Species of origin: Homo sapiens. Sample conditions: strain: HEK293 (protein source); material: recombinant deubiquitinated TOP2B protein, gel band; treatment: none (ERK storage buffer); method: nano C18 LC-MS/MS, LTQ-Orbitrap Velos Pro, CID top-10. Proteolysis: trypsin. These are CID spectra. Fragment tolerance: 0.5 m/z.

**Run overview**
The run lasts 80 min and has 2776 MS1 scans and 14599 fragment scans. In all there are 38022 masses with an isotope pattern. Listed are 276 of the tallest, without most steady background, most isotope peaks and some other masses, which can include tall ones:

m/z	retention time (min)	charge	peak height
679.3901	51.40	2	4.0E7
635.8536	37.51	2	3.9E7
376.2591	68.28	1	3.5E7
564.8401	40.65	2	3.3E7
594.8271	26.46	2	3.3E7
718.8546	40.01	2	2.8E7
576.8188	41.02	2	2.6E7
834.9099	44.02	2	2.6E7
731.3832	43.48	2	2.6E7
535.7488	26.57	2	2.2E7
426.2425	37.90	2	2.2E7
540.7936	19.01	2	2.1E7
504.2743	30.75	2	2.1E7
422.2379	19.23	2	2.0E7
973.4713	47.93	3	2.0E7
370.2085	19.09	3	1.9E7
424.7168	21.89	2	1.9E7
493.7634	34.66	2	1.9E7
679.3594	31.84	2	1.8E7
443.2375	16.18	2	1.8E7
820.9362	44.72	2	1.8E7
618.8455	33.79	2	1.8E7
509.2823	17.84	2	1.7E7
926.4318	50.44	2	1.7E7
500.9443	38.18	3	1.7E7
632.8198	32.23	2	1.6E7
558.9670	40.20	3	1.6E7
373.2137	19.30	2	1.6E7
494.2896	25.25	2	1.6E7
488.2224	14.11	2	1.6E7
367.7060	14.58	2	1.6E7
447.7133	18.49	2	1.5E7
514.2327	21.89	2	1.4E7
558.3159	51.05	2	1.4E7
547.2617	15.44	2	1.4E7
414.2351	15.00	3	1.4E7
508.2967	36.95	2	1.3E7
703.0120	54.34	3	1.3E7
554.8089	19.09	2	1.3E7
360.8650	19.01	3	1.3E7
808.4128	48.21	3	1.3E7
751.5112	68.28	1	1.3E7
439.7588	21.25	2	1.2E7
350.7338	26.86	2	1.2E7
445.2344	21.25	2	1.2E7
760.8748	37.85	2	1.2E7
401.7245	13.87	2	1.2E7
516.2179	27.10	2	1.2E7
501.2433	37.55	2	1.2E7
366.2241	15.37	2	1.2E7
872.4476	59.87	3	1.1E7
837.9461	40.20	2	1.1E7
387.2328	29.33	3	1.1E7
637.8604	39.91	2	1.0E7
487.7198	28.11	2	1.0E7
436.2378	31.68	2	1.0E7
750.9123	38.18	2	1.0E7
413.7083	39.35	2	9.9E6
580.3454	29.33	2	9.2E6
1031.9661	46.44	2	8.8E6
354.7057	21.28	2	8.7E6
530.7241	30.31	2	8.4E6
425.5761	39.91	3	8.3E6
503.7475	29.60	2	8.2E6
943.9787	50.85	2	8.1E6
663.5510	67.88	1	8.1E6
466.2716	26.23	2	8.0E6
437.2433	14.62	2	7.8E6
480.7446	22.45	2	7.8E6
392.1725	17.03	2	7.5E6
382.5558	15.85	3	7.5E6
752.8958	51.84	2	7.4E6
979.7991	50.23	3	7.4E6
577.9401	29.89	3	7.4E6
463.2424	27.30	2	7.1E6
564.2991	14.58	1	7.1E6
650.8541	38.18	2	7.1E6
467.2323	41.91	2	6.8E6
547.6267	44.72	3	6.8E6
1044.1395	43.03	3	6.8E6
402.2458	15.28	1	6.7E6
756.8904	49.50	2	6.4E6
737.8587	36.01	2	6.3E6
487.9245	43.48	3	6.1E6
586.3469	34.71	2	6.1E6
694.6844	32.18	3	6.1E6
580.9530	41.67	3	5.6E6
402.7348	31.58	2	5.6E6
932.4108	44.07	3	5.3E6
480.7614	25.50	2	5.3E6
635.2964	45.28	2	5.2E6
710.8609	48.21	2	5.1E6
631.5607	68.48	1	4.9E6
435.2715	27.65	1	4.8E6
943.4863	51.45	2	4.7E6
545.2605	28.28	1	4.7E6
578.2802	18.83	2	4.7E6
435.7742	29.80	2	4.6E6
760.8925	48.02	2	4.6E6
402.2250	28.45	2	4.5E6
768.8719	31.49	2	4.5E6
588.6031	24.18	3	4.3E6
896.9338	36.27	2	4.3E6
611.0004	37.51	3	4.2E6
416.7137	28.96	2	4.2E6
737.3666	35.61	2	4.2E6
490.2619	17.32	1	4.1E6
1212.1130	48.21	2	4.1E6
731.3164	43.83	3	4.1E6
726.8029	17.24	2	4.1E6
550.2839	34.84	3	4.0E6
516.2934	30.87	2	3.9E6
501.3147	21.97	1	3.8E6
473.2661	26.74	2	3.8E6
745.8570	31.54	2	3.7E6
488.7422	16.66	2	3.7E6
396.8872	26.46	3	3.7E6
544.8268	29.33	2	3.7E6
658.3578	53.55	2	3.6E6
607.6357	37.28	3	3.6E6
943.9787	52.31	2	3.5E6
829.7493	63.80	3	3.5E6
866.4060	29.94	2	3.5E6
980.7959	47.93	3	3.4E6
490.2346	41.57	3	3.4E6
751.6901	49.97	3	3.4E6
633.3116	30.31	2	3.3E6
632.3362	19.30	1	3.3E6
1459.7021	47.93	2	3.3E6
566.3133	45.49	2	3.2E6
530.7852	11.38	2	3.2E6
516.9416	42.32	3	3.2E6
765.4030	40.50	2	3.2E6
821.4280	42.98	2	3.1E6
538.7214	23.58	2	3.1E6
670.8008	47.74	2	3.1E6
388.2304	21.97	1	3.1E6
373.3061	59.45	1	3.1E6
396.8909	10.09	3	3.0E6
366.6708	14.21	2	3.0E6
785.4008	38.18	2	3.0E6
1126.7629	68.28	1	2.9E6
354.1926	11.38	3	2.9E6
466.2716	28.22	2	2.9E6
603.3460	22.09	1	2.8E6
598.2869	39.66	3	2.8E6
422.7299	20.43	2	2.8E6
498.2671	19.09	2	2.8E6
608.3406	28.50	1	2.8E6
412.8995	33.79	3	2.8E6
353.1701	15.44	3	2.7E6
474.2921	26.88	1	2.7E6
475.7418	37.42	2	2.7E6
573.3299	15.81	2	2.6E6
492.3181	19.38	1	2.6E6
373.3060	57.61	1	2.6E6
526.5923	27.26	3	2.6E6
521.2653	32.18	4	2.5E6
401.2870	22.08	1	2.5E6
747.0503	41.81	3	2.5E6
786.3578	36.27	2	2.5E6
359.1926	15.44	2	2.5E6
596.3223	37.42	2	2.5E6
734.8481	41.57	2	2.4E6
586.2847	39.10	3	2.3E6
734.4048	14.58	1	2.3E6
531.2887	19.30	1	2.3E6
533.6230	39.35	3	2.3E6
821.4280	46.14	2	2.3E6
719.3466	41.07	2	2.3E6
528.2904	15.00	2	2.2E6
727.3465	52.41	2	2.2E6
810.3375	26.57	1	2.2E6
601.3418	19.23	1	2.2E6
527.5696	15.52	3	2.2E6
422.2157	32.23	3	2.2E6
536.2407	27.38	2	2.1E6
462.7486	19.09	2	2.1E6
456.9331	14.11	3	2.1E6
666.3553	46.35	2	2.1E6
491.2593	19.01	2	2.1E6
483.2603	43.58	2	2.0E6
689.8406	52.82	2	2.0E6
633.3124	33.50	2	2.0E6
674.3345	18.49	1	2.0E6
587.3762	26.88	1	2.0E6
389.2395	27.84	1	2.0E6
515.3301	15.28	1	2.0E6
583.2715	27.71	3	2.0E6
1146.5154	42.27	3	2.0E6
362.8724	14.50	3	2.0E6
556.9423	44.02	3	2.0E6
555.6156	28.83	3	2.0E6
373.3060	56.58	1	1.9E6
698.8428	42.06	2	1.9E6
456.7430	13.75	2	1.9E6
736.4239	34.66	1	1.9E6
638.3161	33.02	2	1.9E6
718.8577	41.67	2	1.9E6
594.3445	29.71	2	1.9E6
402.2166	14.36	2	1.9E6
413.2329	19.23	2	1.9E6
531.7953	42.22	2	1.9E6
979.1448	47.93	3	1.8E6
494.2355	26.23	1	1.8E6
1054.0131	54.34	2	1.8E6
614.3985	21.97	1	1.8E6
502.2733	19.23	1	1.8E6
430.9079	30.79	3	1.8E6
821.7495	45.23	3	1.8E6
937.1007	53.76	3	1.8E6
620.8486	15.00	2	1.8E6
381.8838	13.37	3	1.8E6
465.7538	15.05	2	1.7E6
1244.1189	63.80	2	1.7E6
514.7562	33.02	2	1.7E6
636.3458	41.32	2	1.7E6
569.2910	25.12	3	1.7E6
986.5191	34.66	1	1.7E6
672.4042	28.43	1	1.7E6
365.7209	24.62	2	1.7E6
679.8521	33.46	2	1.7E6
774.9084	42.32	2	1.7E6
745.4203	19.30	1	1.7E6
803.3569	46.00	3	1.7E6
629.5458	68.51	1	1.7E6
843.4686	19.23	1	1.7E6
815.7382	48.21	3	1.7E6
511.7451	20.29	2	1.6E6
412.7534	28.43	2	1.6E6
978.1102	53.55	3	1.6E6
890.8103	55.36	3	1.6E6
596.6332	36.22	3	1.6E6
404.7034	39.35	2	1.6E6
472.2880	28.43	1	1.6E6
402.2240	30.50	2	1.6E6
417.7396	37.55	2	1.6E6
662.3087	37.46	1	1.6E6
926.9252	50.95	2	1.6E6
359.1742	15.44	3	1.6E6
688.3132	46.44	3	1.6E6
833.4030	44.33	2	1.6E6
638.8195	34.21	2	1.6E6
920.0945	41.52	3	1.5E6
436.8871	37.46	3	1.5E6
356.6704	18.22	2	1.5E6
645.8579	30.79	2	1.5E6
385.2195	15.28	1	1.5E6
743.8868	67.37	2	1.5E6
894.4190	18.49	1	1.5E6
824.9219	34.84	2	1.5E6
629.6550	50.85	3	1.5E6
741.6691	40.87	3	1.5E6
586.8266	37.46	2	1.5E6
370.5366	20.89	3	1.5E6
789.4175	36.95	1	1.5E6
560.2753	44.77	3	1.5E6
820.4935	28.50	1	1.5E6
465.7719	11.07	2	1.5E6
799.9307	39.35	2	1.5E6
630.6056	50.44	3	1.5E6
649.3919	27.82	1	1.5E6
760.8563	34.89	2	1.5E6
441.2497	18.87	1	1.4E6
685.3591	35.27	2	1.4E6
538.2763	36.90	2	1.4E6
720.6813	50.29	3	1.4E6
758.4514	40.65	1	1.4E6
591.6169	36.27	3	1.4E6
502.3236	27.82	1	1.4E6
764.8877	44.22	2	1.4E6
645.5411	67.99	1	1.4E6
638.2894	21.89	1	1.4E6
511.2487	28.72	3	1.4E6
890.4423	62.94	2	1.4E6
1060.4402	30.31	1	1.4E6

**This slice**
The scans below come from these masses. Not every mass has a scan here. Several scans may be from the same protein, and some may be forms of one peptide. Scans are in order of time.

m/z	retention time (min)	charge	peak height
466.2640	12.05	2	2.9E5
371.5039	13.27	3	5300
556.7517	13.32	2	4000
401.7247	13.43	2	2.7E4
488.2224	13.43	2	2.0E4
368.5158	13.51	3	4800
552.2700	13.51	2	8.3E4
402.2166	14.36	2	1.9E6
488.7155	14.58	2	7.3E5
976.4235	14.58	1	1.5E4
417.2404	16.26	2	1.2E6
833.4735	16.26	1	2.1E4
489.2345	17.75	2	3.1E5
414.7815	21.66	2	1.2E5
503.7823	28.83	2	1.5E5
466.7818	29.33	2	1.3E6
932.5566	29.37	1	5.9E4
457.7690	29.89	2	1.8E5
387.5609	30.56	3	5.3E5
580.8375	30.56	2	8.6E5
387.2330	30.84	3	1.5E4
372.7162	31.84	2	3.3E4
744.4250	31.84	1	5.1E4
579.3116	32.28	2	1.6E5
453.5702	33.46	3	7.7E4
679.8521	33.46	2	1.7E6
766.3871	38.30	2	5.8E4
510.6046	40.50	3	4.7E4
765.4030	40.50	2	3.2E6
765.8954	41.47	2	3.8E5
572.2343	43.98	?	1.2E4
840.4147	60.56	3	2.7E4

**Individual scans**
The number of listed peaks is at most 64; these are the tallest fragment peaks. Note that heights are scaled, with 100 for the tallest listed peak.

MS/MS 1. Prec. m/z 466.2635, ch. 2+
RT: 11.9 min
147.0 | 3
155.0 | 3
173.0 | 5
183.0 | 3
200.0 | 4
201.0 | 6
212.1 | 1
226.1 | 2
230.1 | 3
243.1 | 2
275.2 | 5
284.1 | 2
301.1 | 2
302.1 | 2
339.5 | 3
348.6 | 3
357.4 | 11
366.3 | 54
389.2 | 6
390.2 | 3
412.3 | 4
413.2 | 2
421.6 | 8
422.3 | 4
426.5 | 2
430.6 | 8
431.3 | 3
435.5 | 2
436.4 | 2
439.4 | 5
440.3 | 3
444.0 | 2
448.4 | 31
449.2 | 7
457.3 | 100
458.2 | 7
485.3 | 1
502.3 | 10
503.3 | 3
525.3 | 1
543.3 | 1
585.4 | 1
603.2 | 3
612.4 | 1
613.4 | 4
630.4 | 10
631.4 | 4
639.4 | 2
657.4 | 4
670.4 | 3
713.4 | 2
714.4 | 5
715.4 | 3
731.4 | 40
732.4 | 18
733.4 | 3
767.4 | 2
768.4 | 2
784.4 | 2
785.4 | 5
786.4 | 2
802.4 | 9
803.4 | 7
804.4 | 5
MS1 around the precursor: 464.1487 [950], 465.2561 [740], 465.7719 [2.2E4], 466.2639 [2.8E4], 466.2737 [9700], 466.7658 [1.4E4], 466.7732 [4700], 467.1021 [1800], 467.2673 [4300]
Putative peptide: AQ(deam)TQLNKK (probable, 95%)
Interpreted peaks:
147.0	y1
173.0	a2
183.0	b2-H2O
201.0	b2
275.2	y2
357.4	y6-H2O++
366.3	y6++
389.2	y3
430.6	y7++
457.3	parent-H2O++
502.3	y4
503.3	y4 iso1
613.4	y5-NH3
630.4	y5
631.4	y5 iso1
657.4	b6
713.4	y6-H2O
714.4	y6-NH3
715.4	y6-NH3 iso1
731.4	y6
732.4	y6 iso1
767.4	b7-H2O
785.4	b7
786.4	b7 iso1

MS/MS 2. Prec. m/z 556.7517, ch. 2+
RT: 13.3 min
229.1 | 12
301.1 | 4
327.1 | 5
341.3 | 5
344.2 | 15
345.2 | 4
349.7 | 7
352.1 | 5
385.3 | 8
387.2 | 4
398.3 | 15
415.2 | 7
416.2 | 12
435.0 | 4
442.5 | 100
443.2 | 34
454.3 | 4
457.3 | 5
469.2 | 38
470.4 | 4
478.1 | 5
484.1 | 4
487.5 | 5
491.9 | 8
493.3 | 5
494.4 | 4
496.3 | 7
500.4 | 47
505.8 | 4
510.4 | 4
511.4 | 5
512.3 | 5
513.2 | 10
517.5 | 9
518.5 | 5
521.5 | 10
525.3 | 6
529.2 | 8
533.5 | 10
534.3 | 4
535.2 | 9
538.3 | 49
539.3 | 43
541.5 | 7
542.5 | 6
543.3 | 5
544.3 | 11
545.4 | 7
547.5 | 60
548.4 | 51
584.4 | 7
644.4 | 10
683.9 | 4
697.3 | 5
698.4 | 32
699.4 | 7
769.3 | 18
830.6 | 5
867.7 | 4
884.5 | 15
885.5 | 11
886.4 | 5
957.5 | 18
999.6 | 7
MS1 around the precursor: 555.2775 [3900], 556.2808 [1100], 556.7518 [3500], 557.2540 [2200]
Putative peptide: LDDANDAGGKH (confident, 99%)
Interpreted peaks:
229.1	b2
341.3	y3
344.2	b3
349.7	y7++
385.3	y8++
387.2	a4
398.3	y4
415.2	b4
442.5	y9++
469.2	y5
500.4	y10++
529.2	b5
547.5	parent-H2O++
584.4	y6
644.4	b6
697.3	b7-H2O
698.4	y7
699.4	y7 iso1
769.3	y8
884.5	y9
885.5	y9 iso1
957.5	b10
999.6	y10

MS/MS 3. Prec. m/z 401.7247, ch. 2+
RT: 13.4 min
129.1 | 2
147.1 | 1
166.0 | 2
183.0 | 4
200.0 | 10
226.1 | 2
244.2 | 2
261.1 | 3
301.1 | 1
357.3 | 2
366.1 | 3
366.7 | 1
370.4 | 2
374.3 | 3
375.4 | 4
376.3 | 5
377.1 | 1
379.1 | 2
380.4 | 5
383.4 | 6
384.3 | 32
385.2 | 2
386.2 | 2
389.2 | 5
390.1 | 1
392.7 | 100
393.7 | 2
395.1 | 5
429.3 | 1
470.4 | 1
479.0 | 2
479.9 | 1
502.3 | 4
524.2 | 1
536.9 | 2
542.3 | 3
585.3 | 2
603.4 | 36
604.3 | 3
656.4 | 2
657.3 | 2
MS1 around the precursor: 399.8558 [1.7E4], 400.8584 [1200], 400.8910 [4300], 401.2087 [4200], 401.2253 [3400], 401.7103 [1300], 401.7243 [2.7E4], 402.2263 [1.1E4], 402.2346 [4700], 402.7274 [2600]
Putative peptide: AQTQLNK (confident, 99%)
Interpreted peaks:
183.0	b2-NH3
200.0	b2
261.1	y2
374.3	y3
392.7	parent-H2O++
502.3	y4
542.3	b5
603.4	y5
604.3	y5 iso1

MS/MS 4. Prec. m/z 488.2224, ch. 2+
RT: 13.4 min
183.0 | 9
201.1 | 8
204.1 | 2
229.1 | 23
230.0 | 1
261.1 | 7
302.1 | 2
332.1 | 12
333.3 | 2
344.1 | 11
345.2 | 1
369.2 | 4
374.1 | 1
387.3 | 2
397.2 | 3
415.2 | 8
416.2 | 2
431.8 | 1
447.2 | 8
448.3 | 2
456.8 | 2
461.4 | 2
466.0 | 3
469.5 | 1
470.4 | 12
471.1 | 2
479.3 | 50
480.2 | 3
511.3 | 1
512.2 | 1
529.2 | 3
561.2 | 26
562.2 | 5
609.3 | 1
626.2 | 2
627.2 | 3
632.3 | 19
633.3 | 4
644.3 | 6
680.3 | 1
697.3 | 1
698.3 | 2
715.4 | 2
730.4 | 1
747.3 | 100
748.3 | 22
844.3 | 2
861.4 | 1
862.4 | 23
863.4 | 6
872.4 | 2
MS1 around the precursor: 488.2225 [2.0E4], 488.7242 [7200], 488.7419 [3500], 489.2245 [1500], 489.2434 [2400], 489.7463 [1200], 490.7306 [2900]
Compared with scan 2, the neutral mass is about 137.06 Da lighter. The peaks in common include scan 2's b2, b3, b4, b5 and b6. Shifted by that mass: that scan's y4 to 261.1 (y3 here), y5 to 332.1 (y4 here), y6 to 447.2 (y5 here), y7 to 561.2 (y6 here), y8 to 632.3 (y7 here).
Putative peptide: LDDANDAGGK (confident, 99%)
Interpreted peaks:
201.1	a2
229.1	b2
261.1	y3
332.1	y4
344.1	b3
387.3	a4
397.2	b4-H2O
415.2	b4
416.2	b4 iso1
447.2	y5
448.3	y5 iso1
479.3	parent-H2O++
529.2	b5
561.2	y6
562.2	y6 iso1
627.2	b6-NH3
632.3	y7
633.3	y7 iso1
644.3	b6
747.3	y8
748.3	y8 iso1
862.4	y9
863.4	y9 iso1

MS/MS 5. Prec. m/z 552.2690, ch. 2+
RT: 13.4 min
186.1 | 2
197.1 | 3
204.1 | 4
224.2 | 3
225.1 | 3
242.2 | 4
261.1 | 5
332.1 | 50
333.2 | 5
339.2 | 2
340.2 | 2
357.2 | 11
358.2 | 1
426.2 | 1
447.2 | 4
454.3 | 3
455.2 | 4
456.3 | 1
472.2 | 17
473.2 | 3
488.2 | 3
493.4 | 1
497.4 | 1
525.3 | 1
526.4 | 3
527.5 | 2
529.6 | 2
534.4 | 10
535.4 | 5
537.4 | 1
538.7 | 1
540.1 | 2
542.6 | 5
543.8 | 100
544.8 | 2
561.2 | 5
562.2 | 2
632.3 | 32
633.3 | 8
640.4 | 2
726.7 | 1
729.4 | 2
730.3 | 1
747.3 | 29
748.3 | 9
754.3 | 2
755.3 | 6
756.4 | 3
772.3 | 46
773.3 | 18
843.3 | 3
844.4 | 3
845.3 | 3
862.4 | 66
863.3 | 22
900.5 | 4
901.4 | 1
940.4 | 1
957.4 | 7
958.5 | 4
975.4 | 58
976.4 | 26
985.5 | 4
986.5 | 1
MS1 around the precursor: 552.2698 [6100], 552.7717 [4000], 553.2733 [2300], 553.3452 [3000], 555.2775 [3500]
Compared with scan 4, the neutral mass is about 128.09 Da heavier. Recurring here: that scan's y3, y4, y5, y6, y7, y8 and y9. Shifted by that mass: that scan's b2 to 357.2 (b3 here), b3 to 472.2 (b4 here), b6 to 772.3 (b7 here).
Putative peptide: KLDDANDAGGK (confident, 99%)
Interpreted peaks:
204.1	y2
224.2	b2-H2O
242.2	b2
261.1	y3
332.1	y4
339.2	b3-H2O
357.2	b3
358.2	b3 iso1
447.2	y5
454.3	b4-H2O
455.2	b4-NH3
456.3	b4-NH3 iso1
472.2	b4
473.2	b4 iso1
488.2	y10++
561.2	y6
562.2	y6 iso1
632.3	y7
633.3	y7 iso1
640.4	b6-NH3
747.3	y8
748.3	y8 iso1
754.3	b7-H2O
755.3	b7-NH3
756.4	b7-NH3 iso1
772.3	b7
773.3	b7 iso1
843.3	b8
862.4	y9
863.3	y9 iso1
900.5	b9
901.4	b9 iso1
975.4	y10
976.4	y10 iso1

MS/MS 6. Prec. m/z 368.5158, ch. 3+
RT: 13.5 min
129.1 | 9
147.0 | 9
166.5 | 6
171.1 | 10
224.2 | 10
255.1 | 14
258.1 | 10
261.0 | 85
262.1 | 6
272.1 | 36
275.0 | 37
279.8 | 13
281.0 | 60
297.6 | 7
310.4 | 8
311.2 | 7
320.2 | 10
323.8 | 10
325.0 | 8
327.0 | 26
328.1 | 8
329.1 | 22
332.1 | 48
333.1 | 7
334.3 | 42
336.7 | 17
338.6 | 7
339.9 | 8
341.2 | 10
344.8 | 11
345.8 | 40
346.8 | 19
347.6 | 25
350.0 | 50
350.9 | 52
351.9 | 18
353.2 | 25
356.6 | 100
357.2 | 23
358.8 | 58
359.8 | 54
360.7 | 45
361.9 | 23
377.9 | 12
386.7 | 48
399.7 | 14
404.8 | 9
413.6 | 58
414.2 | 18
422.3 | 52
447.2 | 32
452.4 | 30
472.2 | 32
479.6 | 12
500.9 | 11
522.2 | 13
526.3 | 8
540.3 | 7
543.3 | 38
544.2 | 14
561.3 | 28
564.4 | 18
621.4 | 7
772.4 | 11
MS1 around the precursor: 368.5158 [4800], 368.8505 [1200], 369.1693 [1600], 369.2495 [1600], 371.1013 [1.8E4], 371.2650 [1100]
The same neutral mass as scan 5, at another charge and at about the same time. Shared peaks include scan 5's b3, b4, b7, y3, y4, y5 and y6.
Putative peptide: KLDDANDAGGK (confident, 99%)
Interpreted peaks:
129.1	y1-H2O
147.0	y1
166.5	y4++
224.2	y5++ or b2-H2O
261.0	y3
272.1	b5++
281.0	y6++
320.2	b6-H2O++
329.1	b6++ or a3
332.1	y4
357.2	b3
377.9	b7-H2O++
386.7	b7++
422.3	b8++
447.2	y5
472.2	b4
543.3	b5
544.2	b5 iso1
561.3	y6
772.4	b7

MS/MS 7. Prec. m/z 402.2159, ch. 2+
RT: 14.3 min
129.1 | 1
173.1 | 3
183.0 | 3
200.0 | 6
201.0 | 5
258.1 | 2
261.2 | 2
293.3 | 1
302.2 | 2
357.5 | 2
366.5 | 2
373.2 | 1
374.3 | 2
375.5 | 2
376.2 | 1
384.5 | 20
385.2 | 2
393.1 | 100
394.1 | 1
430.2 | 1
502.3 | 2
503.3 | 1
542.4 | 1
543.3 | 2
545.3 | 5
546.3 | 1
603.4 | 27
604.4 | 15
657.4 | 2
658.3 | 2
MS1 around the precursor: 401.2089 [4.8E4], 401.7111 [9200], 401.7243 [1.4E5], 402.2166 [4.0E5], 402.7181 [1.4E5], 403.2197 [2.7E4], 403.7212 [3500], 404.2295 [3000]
Against scan 3, the neutral mass is about 0.98 Da heavier. Recurring here: that scan's y2, y3, y4 and y5.
Putative peptide: AQ(deam)TQLNK (likely, 70%); alternatively AQTQ(deam)LNK (unlikely, 25%)
Interpreted peaks under the best match:
173.1	a2
183.0	b2-H2O
261.2	y2
374.3	y3
393.1	parent-H2O++
430.2	b4
502.3	y4
543.3	b5
603.4	y5
657.4	b6

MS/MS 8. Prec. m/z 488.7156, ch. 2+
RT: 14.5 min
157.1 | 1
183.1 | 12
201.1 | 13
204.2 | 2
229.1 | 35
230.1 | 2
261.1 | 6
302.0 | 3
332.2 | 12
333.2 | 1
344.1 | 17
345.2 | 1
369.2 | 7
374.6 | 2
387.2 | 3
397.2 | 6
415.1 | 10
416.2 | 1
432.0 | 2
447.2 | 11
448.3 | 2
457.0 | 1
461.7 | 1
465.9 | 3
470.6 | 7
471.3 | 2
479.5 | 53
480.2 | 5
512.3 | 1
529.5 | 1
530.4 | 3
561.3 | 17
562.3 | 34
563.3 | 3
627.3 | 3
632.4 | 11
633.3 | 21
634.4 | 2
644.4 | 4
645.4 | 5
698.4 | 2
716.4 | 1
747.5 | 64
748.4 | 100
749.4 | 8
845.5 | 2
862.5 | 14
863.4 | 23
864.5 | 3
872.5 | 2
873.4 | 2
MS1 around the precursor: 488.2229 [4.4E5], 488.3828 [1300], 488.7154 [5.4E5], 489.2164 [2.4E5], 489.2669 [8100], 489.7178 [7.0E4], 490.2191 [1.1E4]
Relative to scan 4, the neutral mass is about 0.99 Da heavier. Recurring here: that scan's b2, b3, b4, y3, y4 and y5.
Putative peptide: LDDAN(deam)DAGGK (confident, 98%)
Interpreted peaks:
201.1	a2
204.2	y2
229.1	b2
261.1	y3
332.2	y4
344.1	b3
374.6	y8++
387.2	a4
397.2	b4-H2O
415.1	b4
416.2	b4 iso1
447.2	y5
448.3	y5 iso1
479.5	parent-H2O++
530.4	b5
562.3	y6
563.3	y6 iso1
627.3	b6-H2O
633.3	y7
634.4	y7 iso1
645.4	b6
698.4	b7-H2O
748.4	y8
749.4	y8 iso1
845.5	y9-H2O
863.4	y9
864.5	y9 iso1

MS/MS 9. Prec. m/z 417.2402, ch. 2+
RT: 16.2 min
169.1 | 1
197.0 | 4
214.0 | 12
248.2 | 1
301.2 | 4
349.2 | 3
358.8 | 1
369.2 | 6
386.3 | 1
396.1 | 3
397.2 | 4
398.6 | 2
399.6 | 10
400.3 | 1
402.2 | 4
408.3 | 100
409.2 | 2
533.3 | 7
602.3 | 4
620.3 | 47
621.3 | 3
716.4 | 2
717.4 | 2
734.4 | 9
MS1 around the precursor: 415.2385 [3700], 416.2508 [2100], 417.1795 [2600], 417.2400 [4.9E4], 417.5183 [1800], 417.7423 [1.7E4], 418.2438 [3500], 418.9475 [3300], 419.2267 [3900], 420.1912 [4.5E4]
Putative peptide: VNSIATTK (confident, 99%)
Interpreted peaks:
197.0	b2-NH3
214.0	b2
248.2	y2
301.2	b3
349.2	y3
396.1	b4-H2O
397.2	b4-NH3
402.2	y4-H2O
408.3	parent-H2O++
533.3	y5
602.3	y6-H2O
620.3	y6
621.3	y6 iso1
716.4	y7-H2O
734.4	y7

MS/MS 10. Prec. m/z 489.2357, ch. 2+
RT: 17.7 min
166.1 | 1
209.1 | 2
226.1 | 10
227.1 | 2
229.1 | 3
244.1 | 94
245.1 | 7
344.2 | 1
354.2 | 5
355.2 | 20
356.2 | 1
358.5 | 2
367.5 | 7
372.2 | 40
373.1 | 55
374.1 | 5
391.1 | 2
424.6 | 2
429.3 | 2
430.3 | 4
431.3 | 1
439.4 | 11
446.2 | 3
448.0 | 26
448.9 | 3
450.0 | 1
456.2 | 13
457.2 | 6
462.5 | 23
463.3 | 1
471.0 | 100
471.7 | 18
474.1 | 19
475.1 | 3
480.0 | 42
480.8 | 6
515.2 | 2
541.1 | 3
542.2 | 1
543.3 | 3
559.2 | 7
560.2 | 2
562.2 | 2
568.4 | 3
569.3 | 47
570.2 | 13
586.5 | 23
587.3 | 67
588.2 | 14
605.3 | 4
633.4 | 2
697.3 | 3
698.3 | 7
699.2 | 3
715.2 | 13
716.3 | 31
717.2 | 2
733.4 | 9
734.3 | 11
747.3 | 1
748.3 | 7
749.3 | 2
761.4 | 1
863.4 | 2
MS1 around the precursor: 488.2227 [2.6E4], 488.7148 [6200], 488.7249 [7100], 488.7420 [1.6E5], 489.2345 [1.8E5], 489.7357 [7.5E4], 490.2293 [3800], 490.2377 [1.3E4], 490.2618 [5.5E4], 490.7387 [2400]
Putative peptide: EN(deam)M(ox)TLQPK (probable, 95%)
Interpreted peaks:
226.1	y2-H2O
244.1	y2
245.1	b2
354.2	y3-H2O
355.2	y3-NH3
356.2	y3-NH3 iso1
372.2	y3
480.0	parent-H2O++
568.4	y5-H2O
586.5	y5
716.3	b6-H2O
733.4	y6
734.3	b6

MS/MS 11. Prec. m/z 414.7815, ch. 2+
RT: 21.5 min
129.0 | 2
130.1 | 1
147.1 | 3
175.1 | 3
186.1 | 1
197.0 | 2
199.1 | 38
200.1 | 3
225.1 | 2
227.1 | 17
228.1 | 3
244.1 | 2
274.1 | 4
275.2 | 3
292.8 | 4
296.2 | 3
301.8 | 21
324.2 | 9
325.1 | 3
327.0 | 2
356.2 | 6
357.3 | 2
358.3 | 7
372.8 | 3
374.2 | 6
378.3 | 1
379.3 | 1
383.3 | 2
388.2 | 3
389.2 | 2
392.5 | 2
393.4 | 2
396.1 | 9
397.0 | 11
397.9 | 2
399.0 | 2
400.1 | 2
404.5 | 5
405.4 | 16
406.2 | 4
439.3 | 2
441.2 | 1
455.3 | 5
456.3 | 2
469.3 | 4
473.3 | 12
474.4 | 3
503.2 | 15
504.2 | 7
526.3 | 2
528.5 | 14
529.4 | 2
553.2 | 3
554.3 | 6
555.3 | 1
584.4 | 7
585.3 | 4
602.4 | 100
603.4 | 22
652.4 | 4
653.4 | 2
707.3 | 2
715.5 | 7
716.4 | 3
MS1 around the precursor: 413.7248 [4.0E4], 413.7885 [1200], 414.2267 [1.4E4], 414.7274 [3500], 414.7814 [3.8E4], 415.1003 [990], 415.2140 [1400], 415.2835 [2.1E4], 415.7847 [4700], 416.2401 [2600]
Putative peptide: LIEVVKK (probable, 90%)
Interpreted peaks:
129.0	y1-H2O
147.1	y1
199.1	a2
227.1	b2
275.2	y2
301.8	y5++
356.2	b3
374.2	y3
455.3	b4
473.3	y4
474.4	y4 iso1
554.3	b5
555.3	b5 iso1
584.4	y5-H2O
602.4	y5
603.4	y5 iso1
715.5	y6
716.4	y6 iso1

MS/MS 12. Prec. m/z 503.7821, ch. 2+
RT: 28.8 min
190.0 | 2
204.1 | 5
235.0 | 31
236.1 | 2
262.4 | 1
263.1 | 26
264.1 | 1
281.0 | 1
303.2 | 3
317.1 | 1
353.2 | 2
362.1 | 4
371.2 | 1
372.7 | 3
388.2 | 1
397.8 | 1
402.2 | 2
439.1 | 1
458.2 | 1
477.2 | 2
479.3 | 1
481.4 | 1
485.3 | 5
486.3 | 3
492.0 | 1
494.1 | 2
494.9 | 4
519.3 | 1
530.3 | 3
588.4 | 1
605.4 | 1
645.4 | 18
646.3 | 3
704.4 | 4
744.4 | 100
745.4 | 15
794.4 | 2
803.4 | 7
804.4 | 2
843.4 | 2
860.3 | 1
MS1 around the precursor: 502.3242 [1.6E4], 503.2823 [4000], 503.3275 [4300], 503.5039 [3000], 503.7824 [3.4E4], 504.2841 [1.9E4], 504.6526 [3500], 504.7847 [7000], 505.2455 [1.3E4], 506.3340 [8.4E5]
Putative peptide: YVVDQVVGK (confident, 99%)
Interpreted peaks:
204.1	y2
235.0	a2
263.1	b2
303.2	y3
362.1	b3
372.7	y7++
494.9	parent-H2O++
530.3	y5
645.4	y6
646.3	y6 iso1
704.4	b6
744.4	y7
745.4	y7 iso1
803.4	b7
804.4	b7 iso1

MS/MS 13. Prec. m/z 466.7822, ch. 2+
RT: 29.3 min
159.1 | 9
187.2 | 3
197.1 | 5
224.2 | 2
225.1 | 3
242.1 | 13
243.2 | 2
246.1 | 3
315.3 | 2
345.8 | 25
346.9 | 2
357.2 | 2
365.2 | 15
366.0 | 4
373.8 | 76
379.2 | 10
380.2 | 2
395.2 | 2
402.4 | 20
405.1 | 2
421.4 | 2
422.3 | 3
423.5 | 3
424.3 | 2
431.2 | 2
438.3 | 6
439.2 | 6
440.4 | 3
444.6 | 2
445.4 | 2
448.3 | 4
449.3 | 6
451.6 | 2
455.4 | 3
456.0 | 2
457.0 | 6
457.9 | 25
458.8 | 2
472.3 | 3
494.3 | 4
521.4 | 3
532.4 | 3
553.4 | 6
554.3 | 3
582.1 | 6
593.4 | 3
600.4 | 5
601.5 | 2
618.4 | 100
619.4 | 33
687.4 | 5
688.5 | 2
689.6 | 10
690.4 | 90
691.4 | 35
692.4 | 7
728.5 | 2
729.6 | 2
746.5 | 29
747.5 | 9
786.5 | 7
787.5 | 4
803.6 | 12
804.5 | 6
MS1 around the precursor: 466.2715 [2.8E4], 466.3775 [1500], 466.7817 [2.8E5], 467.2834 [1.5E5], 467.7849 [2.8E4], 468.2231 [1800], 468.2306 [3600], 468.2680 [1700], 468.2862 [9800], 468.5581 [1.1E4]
Putative peptide: SVKPFQVK (confident, 99%)
Interpreted peaks:
159.1	a2
187.2	b2
246.1	y2
373.8	y6++
457.9	parent-H2O++
521.4	y4
618.4	y5
619.4	y5 iso1
687.4	b6
688.5	b6 iso1
746.5	y6
747.5	y6 iso1
786.5	b7
787.5	b7 iso1

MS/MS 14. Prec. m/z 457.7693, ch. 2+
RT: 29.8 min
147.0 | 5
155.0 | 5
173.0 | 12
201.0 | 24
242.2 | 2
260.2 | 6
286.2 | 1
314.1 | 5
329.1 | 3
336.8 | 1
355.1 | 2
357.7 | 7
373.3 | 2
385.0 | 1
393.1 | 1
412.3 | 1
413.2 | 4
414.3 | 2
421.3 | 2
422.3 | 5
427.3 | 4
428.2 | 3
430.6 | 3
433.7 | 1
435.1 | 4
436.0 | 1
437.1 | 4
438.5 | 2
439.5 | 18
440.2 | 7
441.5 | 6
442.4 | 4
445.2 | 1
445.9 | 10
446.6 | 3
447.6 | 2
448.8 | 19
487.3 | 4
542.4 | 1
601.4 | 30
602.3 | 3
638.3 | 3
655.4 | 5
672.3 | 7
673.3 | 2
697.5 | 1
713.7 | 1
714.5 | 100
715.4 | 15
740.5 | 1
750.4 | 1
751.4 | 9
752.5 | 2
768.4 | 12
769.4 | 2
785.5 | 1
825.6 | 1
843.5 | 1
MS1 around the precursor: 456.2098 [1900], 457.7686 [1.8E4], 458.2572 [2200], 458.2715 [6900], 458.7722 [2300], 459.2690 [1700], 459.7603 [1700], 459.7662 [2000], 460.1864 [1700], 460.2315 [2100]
Putative peptide: AEINNIIK (confident, 99%)
Interpreted peaks:
147.0	y1
173.0	a2
201.0	b2
242.2	y2-H2O
260.2	y2
314.1	b3
357.7	y6++
422.3	y7++
428.2	b4
448.8	parent-H2O++
487.3	y4
601.4	y5
602.3	y5 iso1
638.3	b6-NH3
655.4	b6
714.5	y6
715.4	y6 iso1
751.4	b7-NH3
752.5	b7-NH3 iso1
768.4	b7
769.4	b7 iso1

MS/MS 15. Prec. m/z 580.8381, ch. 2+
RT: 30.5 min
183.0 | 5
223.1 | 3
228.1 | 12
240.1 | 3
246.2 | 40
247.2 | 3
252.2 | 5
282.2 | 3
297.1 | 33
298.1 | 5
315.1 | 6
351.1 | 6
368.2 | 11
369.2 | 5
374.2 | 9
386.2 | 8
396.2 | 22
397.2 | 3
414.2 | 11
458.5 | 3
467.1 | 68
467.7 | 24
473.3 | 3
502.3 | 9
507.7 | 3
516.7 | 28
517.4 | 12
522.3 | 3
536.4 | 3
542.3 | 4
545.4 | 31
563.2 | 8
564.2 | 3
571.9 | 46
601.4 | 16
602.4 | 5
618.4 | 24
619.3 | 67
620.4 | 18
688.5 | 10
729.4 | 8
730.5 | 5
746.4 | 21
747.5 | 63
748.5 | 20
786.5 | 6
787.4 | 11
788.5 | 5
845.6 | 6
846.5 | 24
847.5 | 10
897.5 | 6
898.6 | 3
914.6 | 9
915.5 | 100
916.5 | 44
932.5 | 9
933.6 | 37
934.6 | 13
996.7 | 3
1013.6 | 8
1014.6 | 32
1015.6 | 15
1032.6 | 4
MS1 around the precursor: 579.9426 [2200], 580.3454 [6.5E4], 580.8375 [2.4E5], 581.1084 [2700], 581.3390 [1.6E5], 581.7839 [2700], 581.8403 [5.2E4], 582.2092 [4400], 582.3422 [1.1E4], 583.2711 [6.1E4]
Against scan 13, this peptide measures about 228.11 Da heavier. The peaks in common include that scan's y2 and y6++. Shifted by that mass: that scan's b6 to 915.5 (b9 here), b7 to 1014.6 (b10 here), y5 to 846.5 (y7 here).
Putative peptide: AGVSVKPFQ(deam)VK (probable, 95%)
Interpreted peaks:
228.1	b3
246.2	y2
297.1	b4-H2O
315.1	b4
374.2	y6++
396.2	b5-H2O
414.2	b5
522.3	y4
542.3	b6
545.4	y10++
571.9	parent-H2O++
601.4	y5-H2O
619.3	y5
620.4	y5 iso1
729.4	y6-H2O
730.5	y6-H2O iso1
747.5	y6
748.5	y6 iso1
786.5	b8
846.5	y7
847.5	y7 iso1
897.5	b9-H2O
915.5	b9
916.5	b9 iso1
933.6	y8
934.6	y8 iso1
996.7	b10-H2O
1014.6	b10
1032.6	y9

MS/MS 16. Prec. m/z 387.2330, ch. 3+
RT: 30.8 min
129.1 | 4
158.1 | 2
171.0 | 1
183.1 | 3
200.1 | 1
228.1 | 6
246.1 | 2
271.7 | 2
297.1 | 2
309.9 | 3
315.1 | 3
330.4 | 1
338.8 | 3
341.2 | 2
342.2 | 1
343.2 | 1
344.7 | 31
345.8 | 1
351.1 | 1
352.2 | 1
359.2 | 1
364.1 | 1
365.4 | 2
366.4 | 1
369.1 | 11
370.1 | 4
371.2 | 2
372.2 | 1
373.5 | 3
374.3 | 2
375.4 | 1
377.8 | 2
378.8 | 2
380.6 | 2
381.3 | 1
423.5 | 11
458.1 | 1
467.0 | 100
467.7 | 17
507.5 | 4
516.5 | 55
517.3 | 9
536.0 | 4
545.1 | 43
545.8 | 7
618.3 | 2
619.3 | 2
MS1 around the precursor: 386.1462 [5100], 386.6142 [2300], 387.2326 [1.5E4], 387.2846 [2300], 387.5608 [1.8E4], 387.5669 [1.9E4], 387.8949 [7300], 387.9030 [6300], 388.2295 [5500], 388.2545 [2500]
Against scan 15, this peptide measures about 0.98 Da lighter. Shared peaks include that scan's b4, y2 and y10++.
Putative peptide: AGVSVKPFQVK (confident, 99%)
Interpreted peaks:
246.1	y2
271.7	b6++
315.1	b4
344.7	y9+++
374.3	y3
423.5	y7++
467.0	y8++
516.5	y9++
545.1	y10++
618.3	y5

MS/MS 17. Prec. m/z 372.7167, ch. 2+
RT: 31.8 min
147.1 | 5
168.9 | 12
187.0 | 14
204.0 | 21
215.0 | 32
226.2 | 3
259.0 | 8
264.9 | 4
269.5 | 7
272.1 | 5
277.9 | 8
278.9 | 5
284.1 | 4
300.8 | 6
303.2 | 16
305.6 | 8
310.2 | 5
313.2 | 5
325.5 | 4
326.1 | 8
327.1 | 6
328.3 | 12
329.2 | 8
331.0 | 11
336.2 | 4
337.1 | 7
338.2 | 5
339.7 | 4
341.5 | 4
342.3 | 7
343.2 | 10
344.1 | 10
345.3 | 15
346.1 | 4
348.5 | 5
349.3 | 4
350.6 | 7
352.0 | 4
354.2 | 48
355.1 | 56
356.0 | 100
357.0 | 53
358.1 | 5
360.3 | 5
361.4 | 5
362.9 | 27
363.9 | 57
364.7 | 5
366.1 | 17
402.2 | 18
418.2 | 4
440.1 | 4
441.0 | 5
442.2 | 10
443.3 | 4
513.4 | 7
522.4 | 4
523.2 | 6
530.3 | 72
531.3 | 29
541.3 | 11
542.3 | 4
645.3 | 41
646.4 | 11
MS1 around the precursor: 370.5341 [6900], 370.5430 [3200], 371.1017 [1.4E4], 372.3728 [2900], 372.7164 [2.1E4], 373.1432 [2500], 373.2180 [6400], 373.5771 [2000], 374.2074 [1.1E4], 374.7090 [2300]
Relative to scan 12, this peptide measures about 262.13 Da lighter. Shared peaks include scan 12's y2, y3, y5 and y6. Shifted by that mass: scan 12's b6 to 442.2 (b4 here), b7 to 541.3 (b5 here).
Putative peptide: VDQVVGK (confident, 99%)
Interpreted peaks:
147.1	y1
187.0	a2 or y2-NH3
204.0	y2
215.0	b2
303.2	y3
326.1	b3-NH3
343.2	b3
363.9	parent-H2O++
402.2	y4
442.2	b4
443.3	b4 iso1
523.2	b5-H2O
530.3	y5
531.3	y5 iso1
541.3	b5
542.3	b5 iso1
645.3	y6
646.4	y6 iso1

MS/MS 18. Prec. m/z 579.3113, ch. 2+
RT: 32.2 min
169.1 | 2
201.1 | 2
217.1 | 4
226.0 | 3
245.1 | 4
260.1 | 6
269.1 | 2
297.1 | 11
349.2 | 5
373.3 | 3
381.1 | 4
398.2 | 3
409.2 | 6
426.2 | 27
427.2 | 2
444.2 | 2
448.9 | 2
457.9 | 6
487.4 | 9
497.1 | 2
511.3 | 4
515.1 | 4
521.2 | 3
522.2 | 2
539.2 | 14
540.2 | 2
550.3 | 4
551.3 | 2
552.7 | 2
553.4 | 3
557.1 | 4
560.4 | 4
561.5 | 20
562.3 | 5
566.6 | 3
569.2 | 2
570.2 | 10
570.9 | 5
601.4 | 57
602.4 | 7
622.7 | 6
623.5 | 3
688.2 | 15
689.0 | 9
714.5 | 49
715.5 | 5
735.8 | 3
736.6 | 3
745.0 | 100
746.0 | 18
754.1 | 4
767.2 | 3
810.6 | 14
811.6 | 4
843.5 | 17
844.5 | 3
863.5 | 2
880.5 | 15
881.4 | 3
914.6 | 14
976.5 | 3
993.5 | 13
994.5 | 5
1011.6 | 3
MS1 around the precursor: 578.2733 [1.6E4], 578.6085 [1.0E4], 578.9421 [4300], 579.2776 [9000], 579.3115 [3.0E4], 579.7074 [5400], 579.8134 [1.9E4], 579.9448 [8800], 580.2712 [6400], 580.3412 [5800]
Against scan 14, the neutral mass is about 243.08 Da heavier. Recurring here: that scan's y2, y4, y5 and y6. Moved by the same mass: scan 14's b2 to 444.2 (b4 here).
Putative peptide: ENAEINNIIK (confident, 99%)
Interpreted peaks:
226.0	b2-H2O
260.1	y2
297.1	b3-H2O
373.3	y3
426.2	b4-H2O
444.2	b4
487.4	y4
539.2	b5-H2O
570.2	parent-H2O++
601.4	y5
602.4	y5 iso1
714.5	y6
715.5	y6 iso1
843.5	y7
844.5	y7 iso1
880.5	b8-H2O
914.6	y8
993.5	b9-H2O

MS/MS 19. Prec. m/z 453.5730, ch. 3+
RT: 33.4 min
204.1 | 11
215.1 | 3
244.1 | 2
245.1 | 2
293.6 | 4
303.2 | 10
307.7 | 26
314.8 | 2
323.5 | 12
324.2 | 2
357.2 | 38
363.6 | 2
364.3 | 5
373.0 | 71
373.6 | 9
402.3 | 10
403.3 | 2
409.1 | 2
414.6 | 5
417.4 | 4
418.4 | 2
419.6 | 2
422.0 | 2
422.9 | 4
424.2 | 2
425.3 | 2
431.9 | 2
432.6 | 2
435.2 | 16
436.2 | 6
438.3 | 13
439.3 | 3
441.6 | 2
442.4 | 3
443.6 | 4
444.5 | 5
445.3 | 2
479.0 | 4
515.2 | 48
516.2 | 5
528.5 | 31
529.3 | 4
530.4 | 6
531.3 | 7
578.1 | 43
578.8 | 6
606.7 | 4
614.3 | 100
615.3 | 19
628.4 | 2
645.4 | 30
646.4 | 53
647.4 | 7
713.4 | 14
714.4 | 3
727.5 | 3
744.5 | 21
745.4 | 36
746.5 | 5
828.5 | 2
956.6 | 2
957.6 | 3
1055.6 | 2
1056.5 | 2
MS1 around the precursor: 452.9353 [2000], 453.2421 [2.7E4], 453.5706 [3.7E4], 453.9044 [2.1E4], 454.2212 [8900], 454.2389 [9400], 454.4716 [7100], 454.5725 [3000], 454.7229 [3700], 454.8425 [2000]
Compared with scan 12, the neutral mass is about 352.15 Da heavier. Recurring here: that scan's y2, y3 and y7++. Shifted by that mass: that scan's b6 to 1056.5 (b9 here).
Putative peptide: HVDYVVDQ(deam)VVGK (probable, 90%); alternatively HVDYVVDQVVGK via the M+1 peak (unlikely, 10%)
Interpreted peaks under the best match:
204.1	y2
303.2	y3
307.7	b5++
323.5	y6++
357.2	b6++
373.0	y7++
402.3	y4
403.3	y4 iso1
422.9	y8++
515.2	b4
516.2	b4 iso1
528.5	b9++
531.3	y5
578.1	b10++
614.3	b5
615.3	b5 iso1
646.4	y6
647.4	y6 iso1
713.4	b6
714.4	b6 iso1
745.4	y7
746.5	y7 iso1
957.6	b8
1056.5	b9

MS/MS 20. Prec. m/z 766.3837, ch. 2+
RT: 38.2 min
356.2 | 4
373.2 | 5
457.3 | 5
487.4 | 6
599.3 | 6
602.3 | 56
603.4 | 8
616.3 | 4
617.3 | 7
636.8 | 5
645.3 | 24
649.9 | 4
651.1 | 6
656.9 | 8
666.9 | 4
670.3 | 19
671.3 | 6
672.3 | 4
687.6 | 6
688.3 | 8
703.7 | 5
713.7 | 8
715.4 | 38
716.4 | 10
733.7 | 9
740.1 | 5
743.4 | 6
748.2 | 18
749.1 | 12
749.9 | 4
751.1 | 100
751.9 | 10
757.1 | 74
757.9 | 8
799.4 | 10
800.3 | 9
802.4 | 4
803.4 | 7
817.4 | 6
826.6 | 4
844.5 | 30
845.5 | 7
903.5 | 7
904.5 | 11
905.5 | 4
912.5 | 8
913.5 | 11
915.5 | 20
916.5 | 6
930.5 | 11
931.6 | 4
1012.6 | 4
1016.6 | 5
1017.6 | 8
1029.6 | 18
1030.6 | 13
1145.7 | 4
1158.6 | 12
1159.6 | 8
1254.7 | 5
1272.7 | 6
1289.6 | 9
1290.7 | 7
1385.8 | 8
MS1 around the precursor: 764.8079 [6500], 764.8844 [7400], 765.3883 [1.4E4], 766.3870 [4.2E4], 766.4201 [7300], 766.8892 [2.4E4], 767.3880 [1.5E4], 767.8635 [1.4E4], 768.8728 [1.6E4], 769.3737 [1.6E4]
Putative peptide: Q(deam)IMENAEIN(deam)NIIK (likely, 80%); alternatively Q(deam)IMENAEINN(deam)IIK (unlikely, 15%)
Interpreted peaks under the best match:
356.2	b3-H2O
373.2	y3
487.4	y4
599.3	b5-H2O
602.3	y5
603.4	y5 iso1
617.3	b5
645.3	y11++
670.3	b6-H2O
688.3	b6
715.4	y6
716.4	y6 iso1
757.1	parent-H2O++
799.4	b7-H2O
817.4	b7
826.6	y7-H2O
844.5	y7
845.5	y7 iso1
912.5	b8-H2O
913.5	b8-NH3
915.5	y8
916.5	y8 iso1
930.5	b8
931.6	b8 iso1
1012.6	y9-NH3
1029.6	y9
1030.6	y9 iso1
1158.6	y10
1254.7	b11-H2O
1289.6	y11
1290.7	y11 iso1

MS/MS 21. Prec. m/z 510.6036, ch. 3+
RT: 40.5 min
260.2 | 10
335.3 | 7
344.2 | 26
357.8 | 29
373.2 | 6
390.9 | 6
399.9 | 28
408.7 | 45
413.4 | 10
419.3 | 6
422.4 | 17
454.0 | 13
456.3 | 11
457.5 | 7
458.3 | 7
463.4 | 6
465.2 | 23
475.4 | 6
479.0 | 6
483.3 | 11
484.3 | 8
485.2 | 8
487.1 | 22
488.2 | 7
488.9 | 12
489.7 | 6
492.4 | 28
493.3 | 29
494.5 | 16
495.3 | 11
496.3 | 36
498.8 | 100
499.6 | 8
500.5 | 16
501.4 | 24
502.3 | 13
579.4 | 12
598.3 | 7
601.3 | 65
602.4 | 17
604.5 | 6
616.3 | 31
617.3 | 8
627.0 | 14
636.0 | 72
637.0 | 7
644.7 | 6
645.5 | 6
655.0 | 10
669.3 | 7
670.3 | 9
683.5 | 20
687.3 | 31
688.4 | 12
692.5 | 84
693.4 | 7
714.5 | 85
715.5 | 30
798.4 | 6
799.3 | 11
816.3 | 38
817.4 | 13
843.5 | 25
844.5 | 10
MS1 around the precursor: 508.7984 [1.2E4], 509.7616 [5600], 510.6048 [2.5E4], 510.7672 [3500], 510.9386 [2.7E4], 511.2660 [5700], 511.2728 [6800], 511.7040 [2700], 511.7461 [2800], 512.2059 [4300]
Against scan 18, the neutral mass is about 372.18 Da heavier. The peaks in common include scan 18's y2, y5, y6 and y7. Moved by the same mass: that scan's b4 to 816.3 (b7 here).
Putative peptide: QIMENAEINNIIK (confident, 99%)
Interpreted peaks:
260.2	y2
344.2	b6++
357.8	y6++
399.9	b7-H2O++
408.7	b7++
413.4	y7-H2O++
422.4	y7++
456.3	b8-H2O++
465.2	b8++
579.4	y10++ or b10++
598.3	b5-H2O
601.3	y5
602.4	y5 iso1
616.3	b5
617.3	b5 iso1
627.0	b11-H2O++
636.0	b11++
644.7	y11++
669.3	b6-H2O
683.5	b12-H2O++
687.3	b6
688.4	b6 iso1
692.5	b12++
714.5	y6
715.5	y6 iso1
798.4	b7-H2O
816.3	b7
817.4	b7 iso1
843.5	y7
844.5	y7 iso1

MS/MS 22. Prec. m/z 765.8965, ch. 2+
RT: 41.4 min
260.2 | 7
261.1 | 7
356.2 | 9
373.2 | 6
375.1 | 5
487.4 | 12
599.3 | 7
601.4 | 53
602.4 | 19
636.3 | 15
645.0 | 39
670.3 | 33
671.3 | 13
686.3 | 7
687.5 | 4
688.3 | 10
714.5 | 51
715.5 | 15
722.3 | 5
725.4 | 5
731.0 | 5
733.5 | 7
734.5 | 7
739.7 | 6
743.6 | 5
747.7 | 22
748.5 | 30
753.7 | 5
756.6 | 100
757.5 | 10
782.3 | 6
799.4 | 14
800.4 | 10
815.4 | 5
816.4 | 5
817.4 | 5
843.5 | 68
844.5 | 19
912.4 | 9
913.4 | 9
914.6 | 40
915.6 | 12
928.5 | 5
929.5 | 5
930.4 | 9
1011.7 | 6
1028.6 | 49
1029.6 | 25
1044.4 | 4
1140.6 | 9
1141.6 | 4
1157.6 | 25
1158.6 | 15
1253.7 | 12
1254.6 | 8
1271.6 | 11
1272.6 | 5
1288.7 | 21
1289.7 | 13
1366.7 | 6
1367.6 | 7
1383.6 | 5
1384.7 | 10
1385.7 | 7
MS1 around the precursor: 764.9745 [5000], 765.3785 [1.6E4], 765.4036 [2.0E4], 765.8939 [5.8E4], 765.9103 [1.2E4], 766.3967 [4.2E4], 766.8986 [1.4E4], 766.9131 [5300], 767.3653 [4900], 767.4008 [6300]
Relative to scan 21, this peptide measures about 0.99 Da heavier. Shared peaks include scan 21's y2, y5, y6, y7 and y11++.
Putative peptide: Q(deam)IMENAEINNIIK (probable, 95%)
Interpreted peaks:
260.2	y2
356.2	b3-H2O
373.2	y3
487.4	y4
599.3	b5-H2O
601.4	y5
602.4	y5 iso1
645.0	y11++
670.3	b6-H2O
688.3	b6
714.5	y6
715.5	y6 iso1
756.6	parent-H2O++
799.4	b7-H2O
817.4	b7
843.5	y7
844.5	y7 iso1
912.4	b8-H2O
913.4	b8-NH3
914.6	y8
915.6	y8 iso1
930.4	b8
1011.7	y9-NH3
1028.6	y9
1029.6	y9 iso1
1044.4	b9
1140.6	y10-NH3 or b10-H2O
1157.6	y10
1253.7	b11-H2O
1271.6	b11
1272.6	b11 iso1
1288.7	y11
1289.7	y11 iso1
1366.7	b12-H2O
1367.6	b12-NH3
1384.7	b12
1385.7	b12 iso1

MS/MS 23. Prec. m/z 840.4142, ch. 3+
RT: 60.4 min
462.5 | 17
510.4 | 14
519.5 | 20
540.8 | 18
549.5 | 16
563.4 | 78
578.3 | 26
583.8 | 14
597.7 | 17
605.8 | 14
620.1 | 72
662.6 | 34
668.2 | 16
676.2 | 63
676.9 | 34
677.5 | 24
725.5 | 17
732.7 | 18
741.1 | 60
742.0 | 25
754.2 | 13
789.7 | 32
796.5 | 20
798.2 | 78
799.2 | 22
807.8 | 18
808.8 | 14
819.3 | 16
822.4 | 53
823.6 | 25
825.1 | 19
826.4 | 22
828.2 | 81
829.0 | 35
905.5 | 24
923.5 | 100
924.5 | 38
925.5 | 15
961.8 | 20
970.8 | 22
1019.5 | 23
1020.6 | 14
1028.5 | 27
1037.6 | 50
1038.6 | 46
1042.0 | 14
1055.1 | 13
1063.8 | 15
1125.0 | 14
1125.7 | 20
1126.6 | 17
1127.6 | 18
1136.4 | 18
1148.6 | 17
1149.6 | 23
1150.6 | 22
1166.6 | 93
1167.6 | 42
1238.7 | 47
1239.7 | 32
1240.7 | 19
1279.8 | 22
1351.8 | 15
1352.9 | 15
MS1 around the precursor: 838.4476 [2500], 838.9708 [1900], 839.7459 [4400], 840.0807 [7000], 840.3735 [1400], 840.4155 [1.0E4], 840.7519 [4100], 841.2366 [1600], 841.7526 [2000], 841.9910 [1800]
Putative peptide: NHIWVFINCLIENPTFDSQTK (confident, 99%)
Interpreted peaks:
462.5	y8++
519.5	y9++
578.3	y5
583.8	y10++
677.5	b11++
725.5	y6
826.4	y7
905.5	y8-H2O
923.5	y8
924.5	y8 iso1
1019.5	y9-H2O
1020.6	y9-H2O iso1
1037.6	y9
1127.6	b9
1166.6	y10
1167.6	y10 iso1
1279.8	y11

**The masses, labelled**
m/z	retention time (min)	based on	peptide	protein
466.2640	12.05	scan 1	AQ(deam)TQLNKK	TOP2B
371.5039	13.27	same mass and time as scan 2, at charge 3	LDDANDAGGKH	TOP2B
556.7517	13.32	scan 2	LDDANDAGGKH	TOP2B
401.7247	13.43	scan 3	AQTQLNK	TOP2B
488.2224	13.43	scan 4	LDDANDAGGK	TOP2B
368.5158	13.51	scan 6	KLDDANDAGGK	TOP2B
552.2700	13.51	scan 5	KLDDANDAGGK	TOP2B
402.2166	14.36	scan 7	AQ(deam)TQLNK (site uncertain)	TOP2B
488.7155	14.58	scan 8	LDDAN(deam)DAGGK	TOP2B
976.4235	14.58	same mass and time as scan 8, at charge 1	LDDAN(deam)DAGGK	TOP2B
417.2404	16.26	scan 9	VNSIATTK	TOP2B
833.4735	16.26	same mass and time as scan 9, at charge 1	VNSIATTK	TOP2B
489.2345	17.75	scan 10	EN(deam)M(ox)TLQPK	TOP2B (or a close relative)
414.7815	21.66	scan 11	LIEVVKK	TOP2B
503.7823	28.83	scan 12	YVVDQVVGK	TOP2B
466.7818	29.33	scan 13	SVKPFQVK	TOP2B
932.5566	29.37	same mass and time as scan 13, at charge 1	SVKPFQVK	TOP2B
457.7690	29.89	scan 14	AEINNIIK	TOP2B (or a close relative)
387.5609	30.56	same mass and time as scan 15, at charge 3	AGVSVKPFQ(deam)VK	TOP2B
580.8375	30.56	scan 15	AGVSVKPFQ(deam)VK	TOP2B
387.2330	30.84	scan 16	AGVSVKPFQVK	TOP2B
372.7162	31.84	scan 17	VDQVVGK	TOP2B
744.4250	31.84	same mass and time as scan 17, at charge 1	VDQVVGK	TOP2B
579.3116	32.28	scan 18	ENAEINNIIK	TOP2B (or a close relative)
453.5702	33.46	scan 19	HVDYVVDQ(deam)VVGK	TOP2B
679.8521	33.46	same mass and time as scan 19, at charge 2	HVDYVVDQ(deam)VVGK	TOP2B
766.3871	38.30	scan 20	Q(deam)IMENAEIN(deam)NIIK (site uncertain)	TOP2B (or a close relative)
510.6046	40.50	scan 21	QIMENAEINNIIK	TOP2B (or a close relative)
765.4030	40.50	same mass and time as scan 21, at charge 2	QIMENAEINNIIK	TOP2B (or a close relative)
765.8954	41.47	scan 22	Q(deam)IMENAEINNIIK	TOP2B (or a close relative)
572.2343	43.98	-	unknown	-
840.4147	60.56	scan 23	NHIWVFINCLIENPTFDSQTK	TOP2B

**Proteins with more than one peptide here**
- Scans 1, 2, 3, 4, 5, 6, 7, 8, 9, 10, 11, 12, 13, 14, 15, 16, 17, 18, 19, 20, 21, 22 and 23: 17 peptides of DNA topoisomerase 2-beta (TOP2B, Q02880). These scans cover residues 335-342, 346-364, 368-407, 440-447, 461-472 and 521-533 of its 1626 residues. 4 of the peptides could also come from a close relative.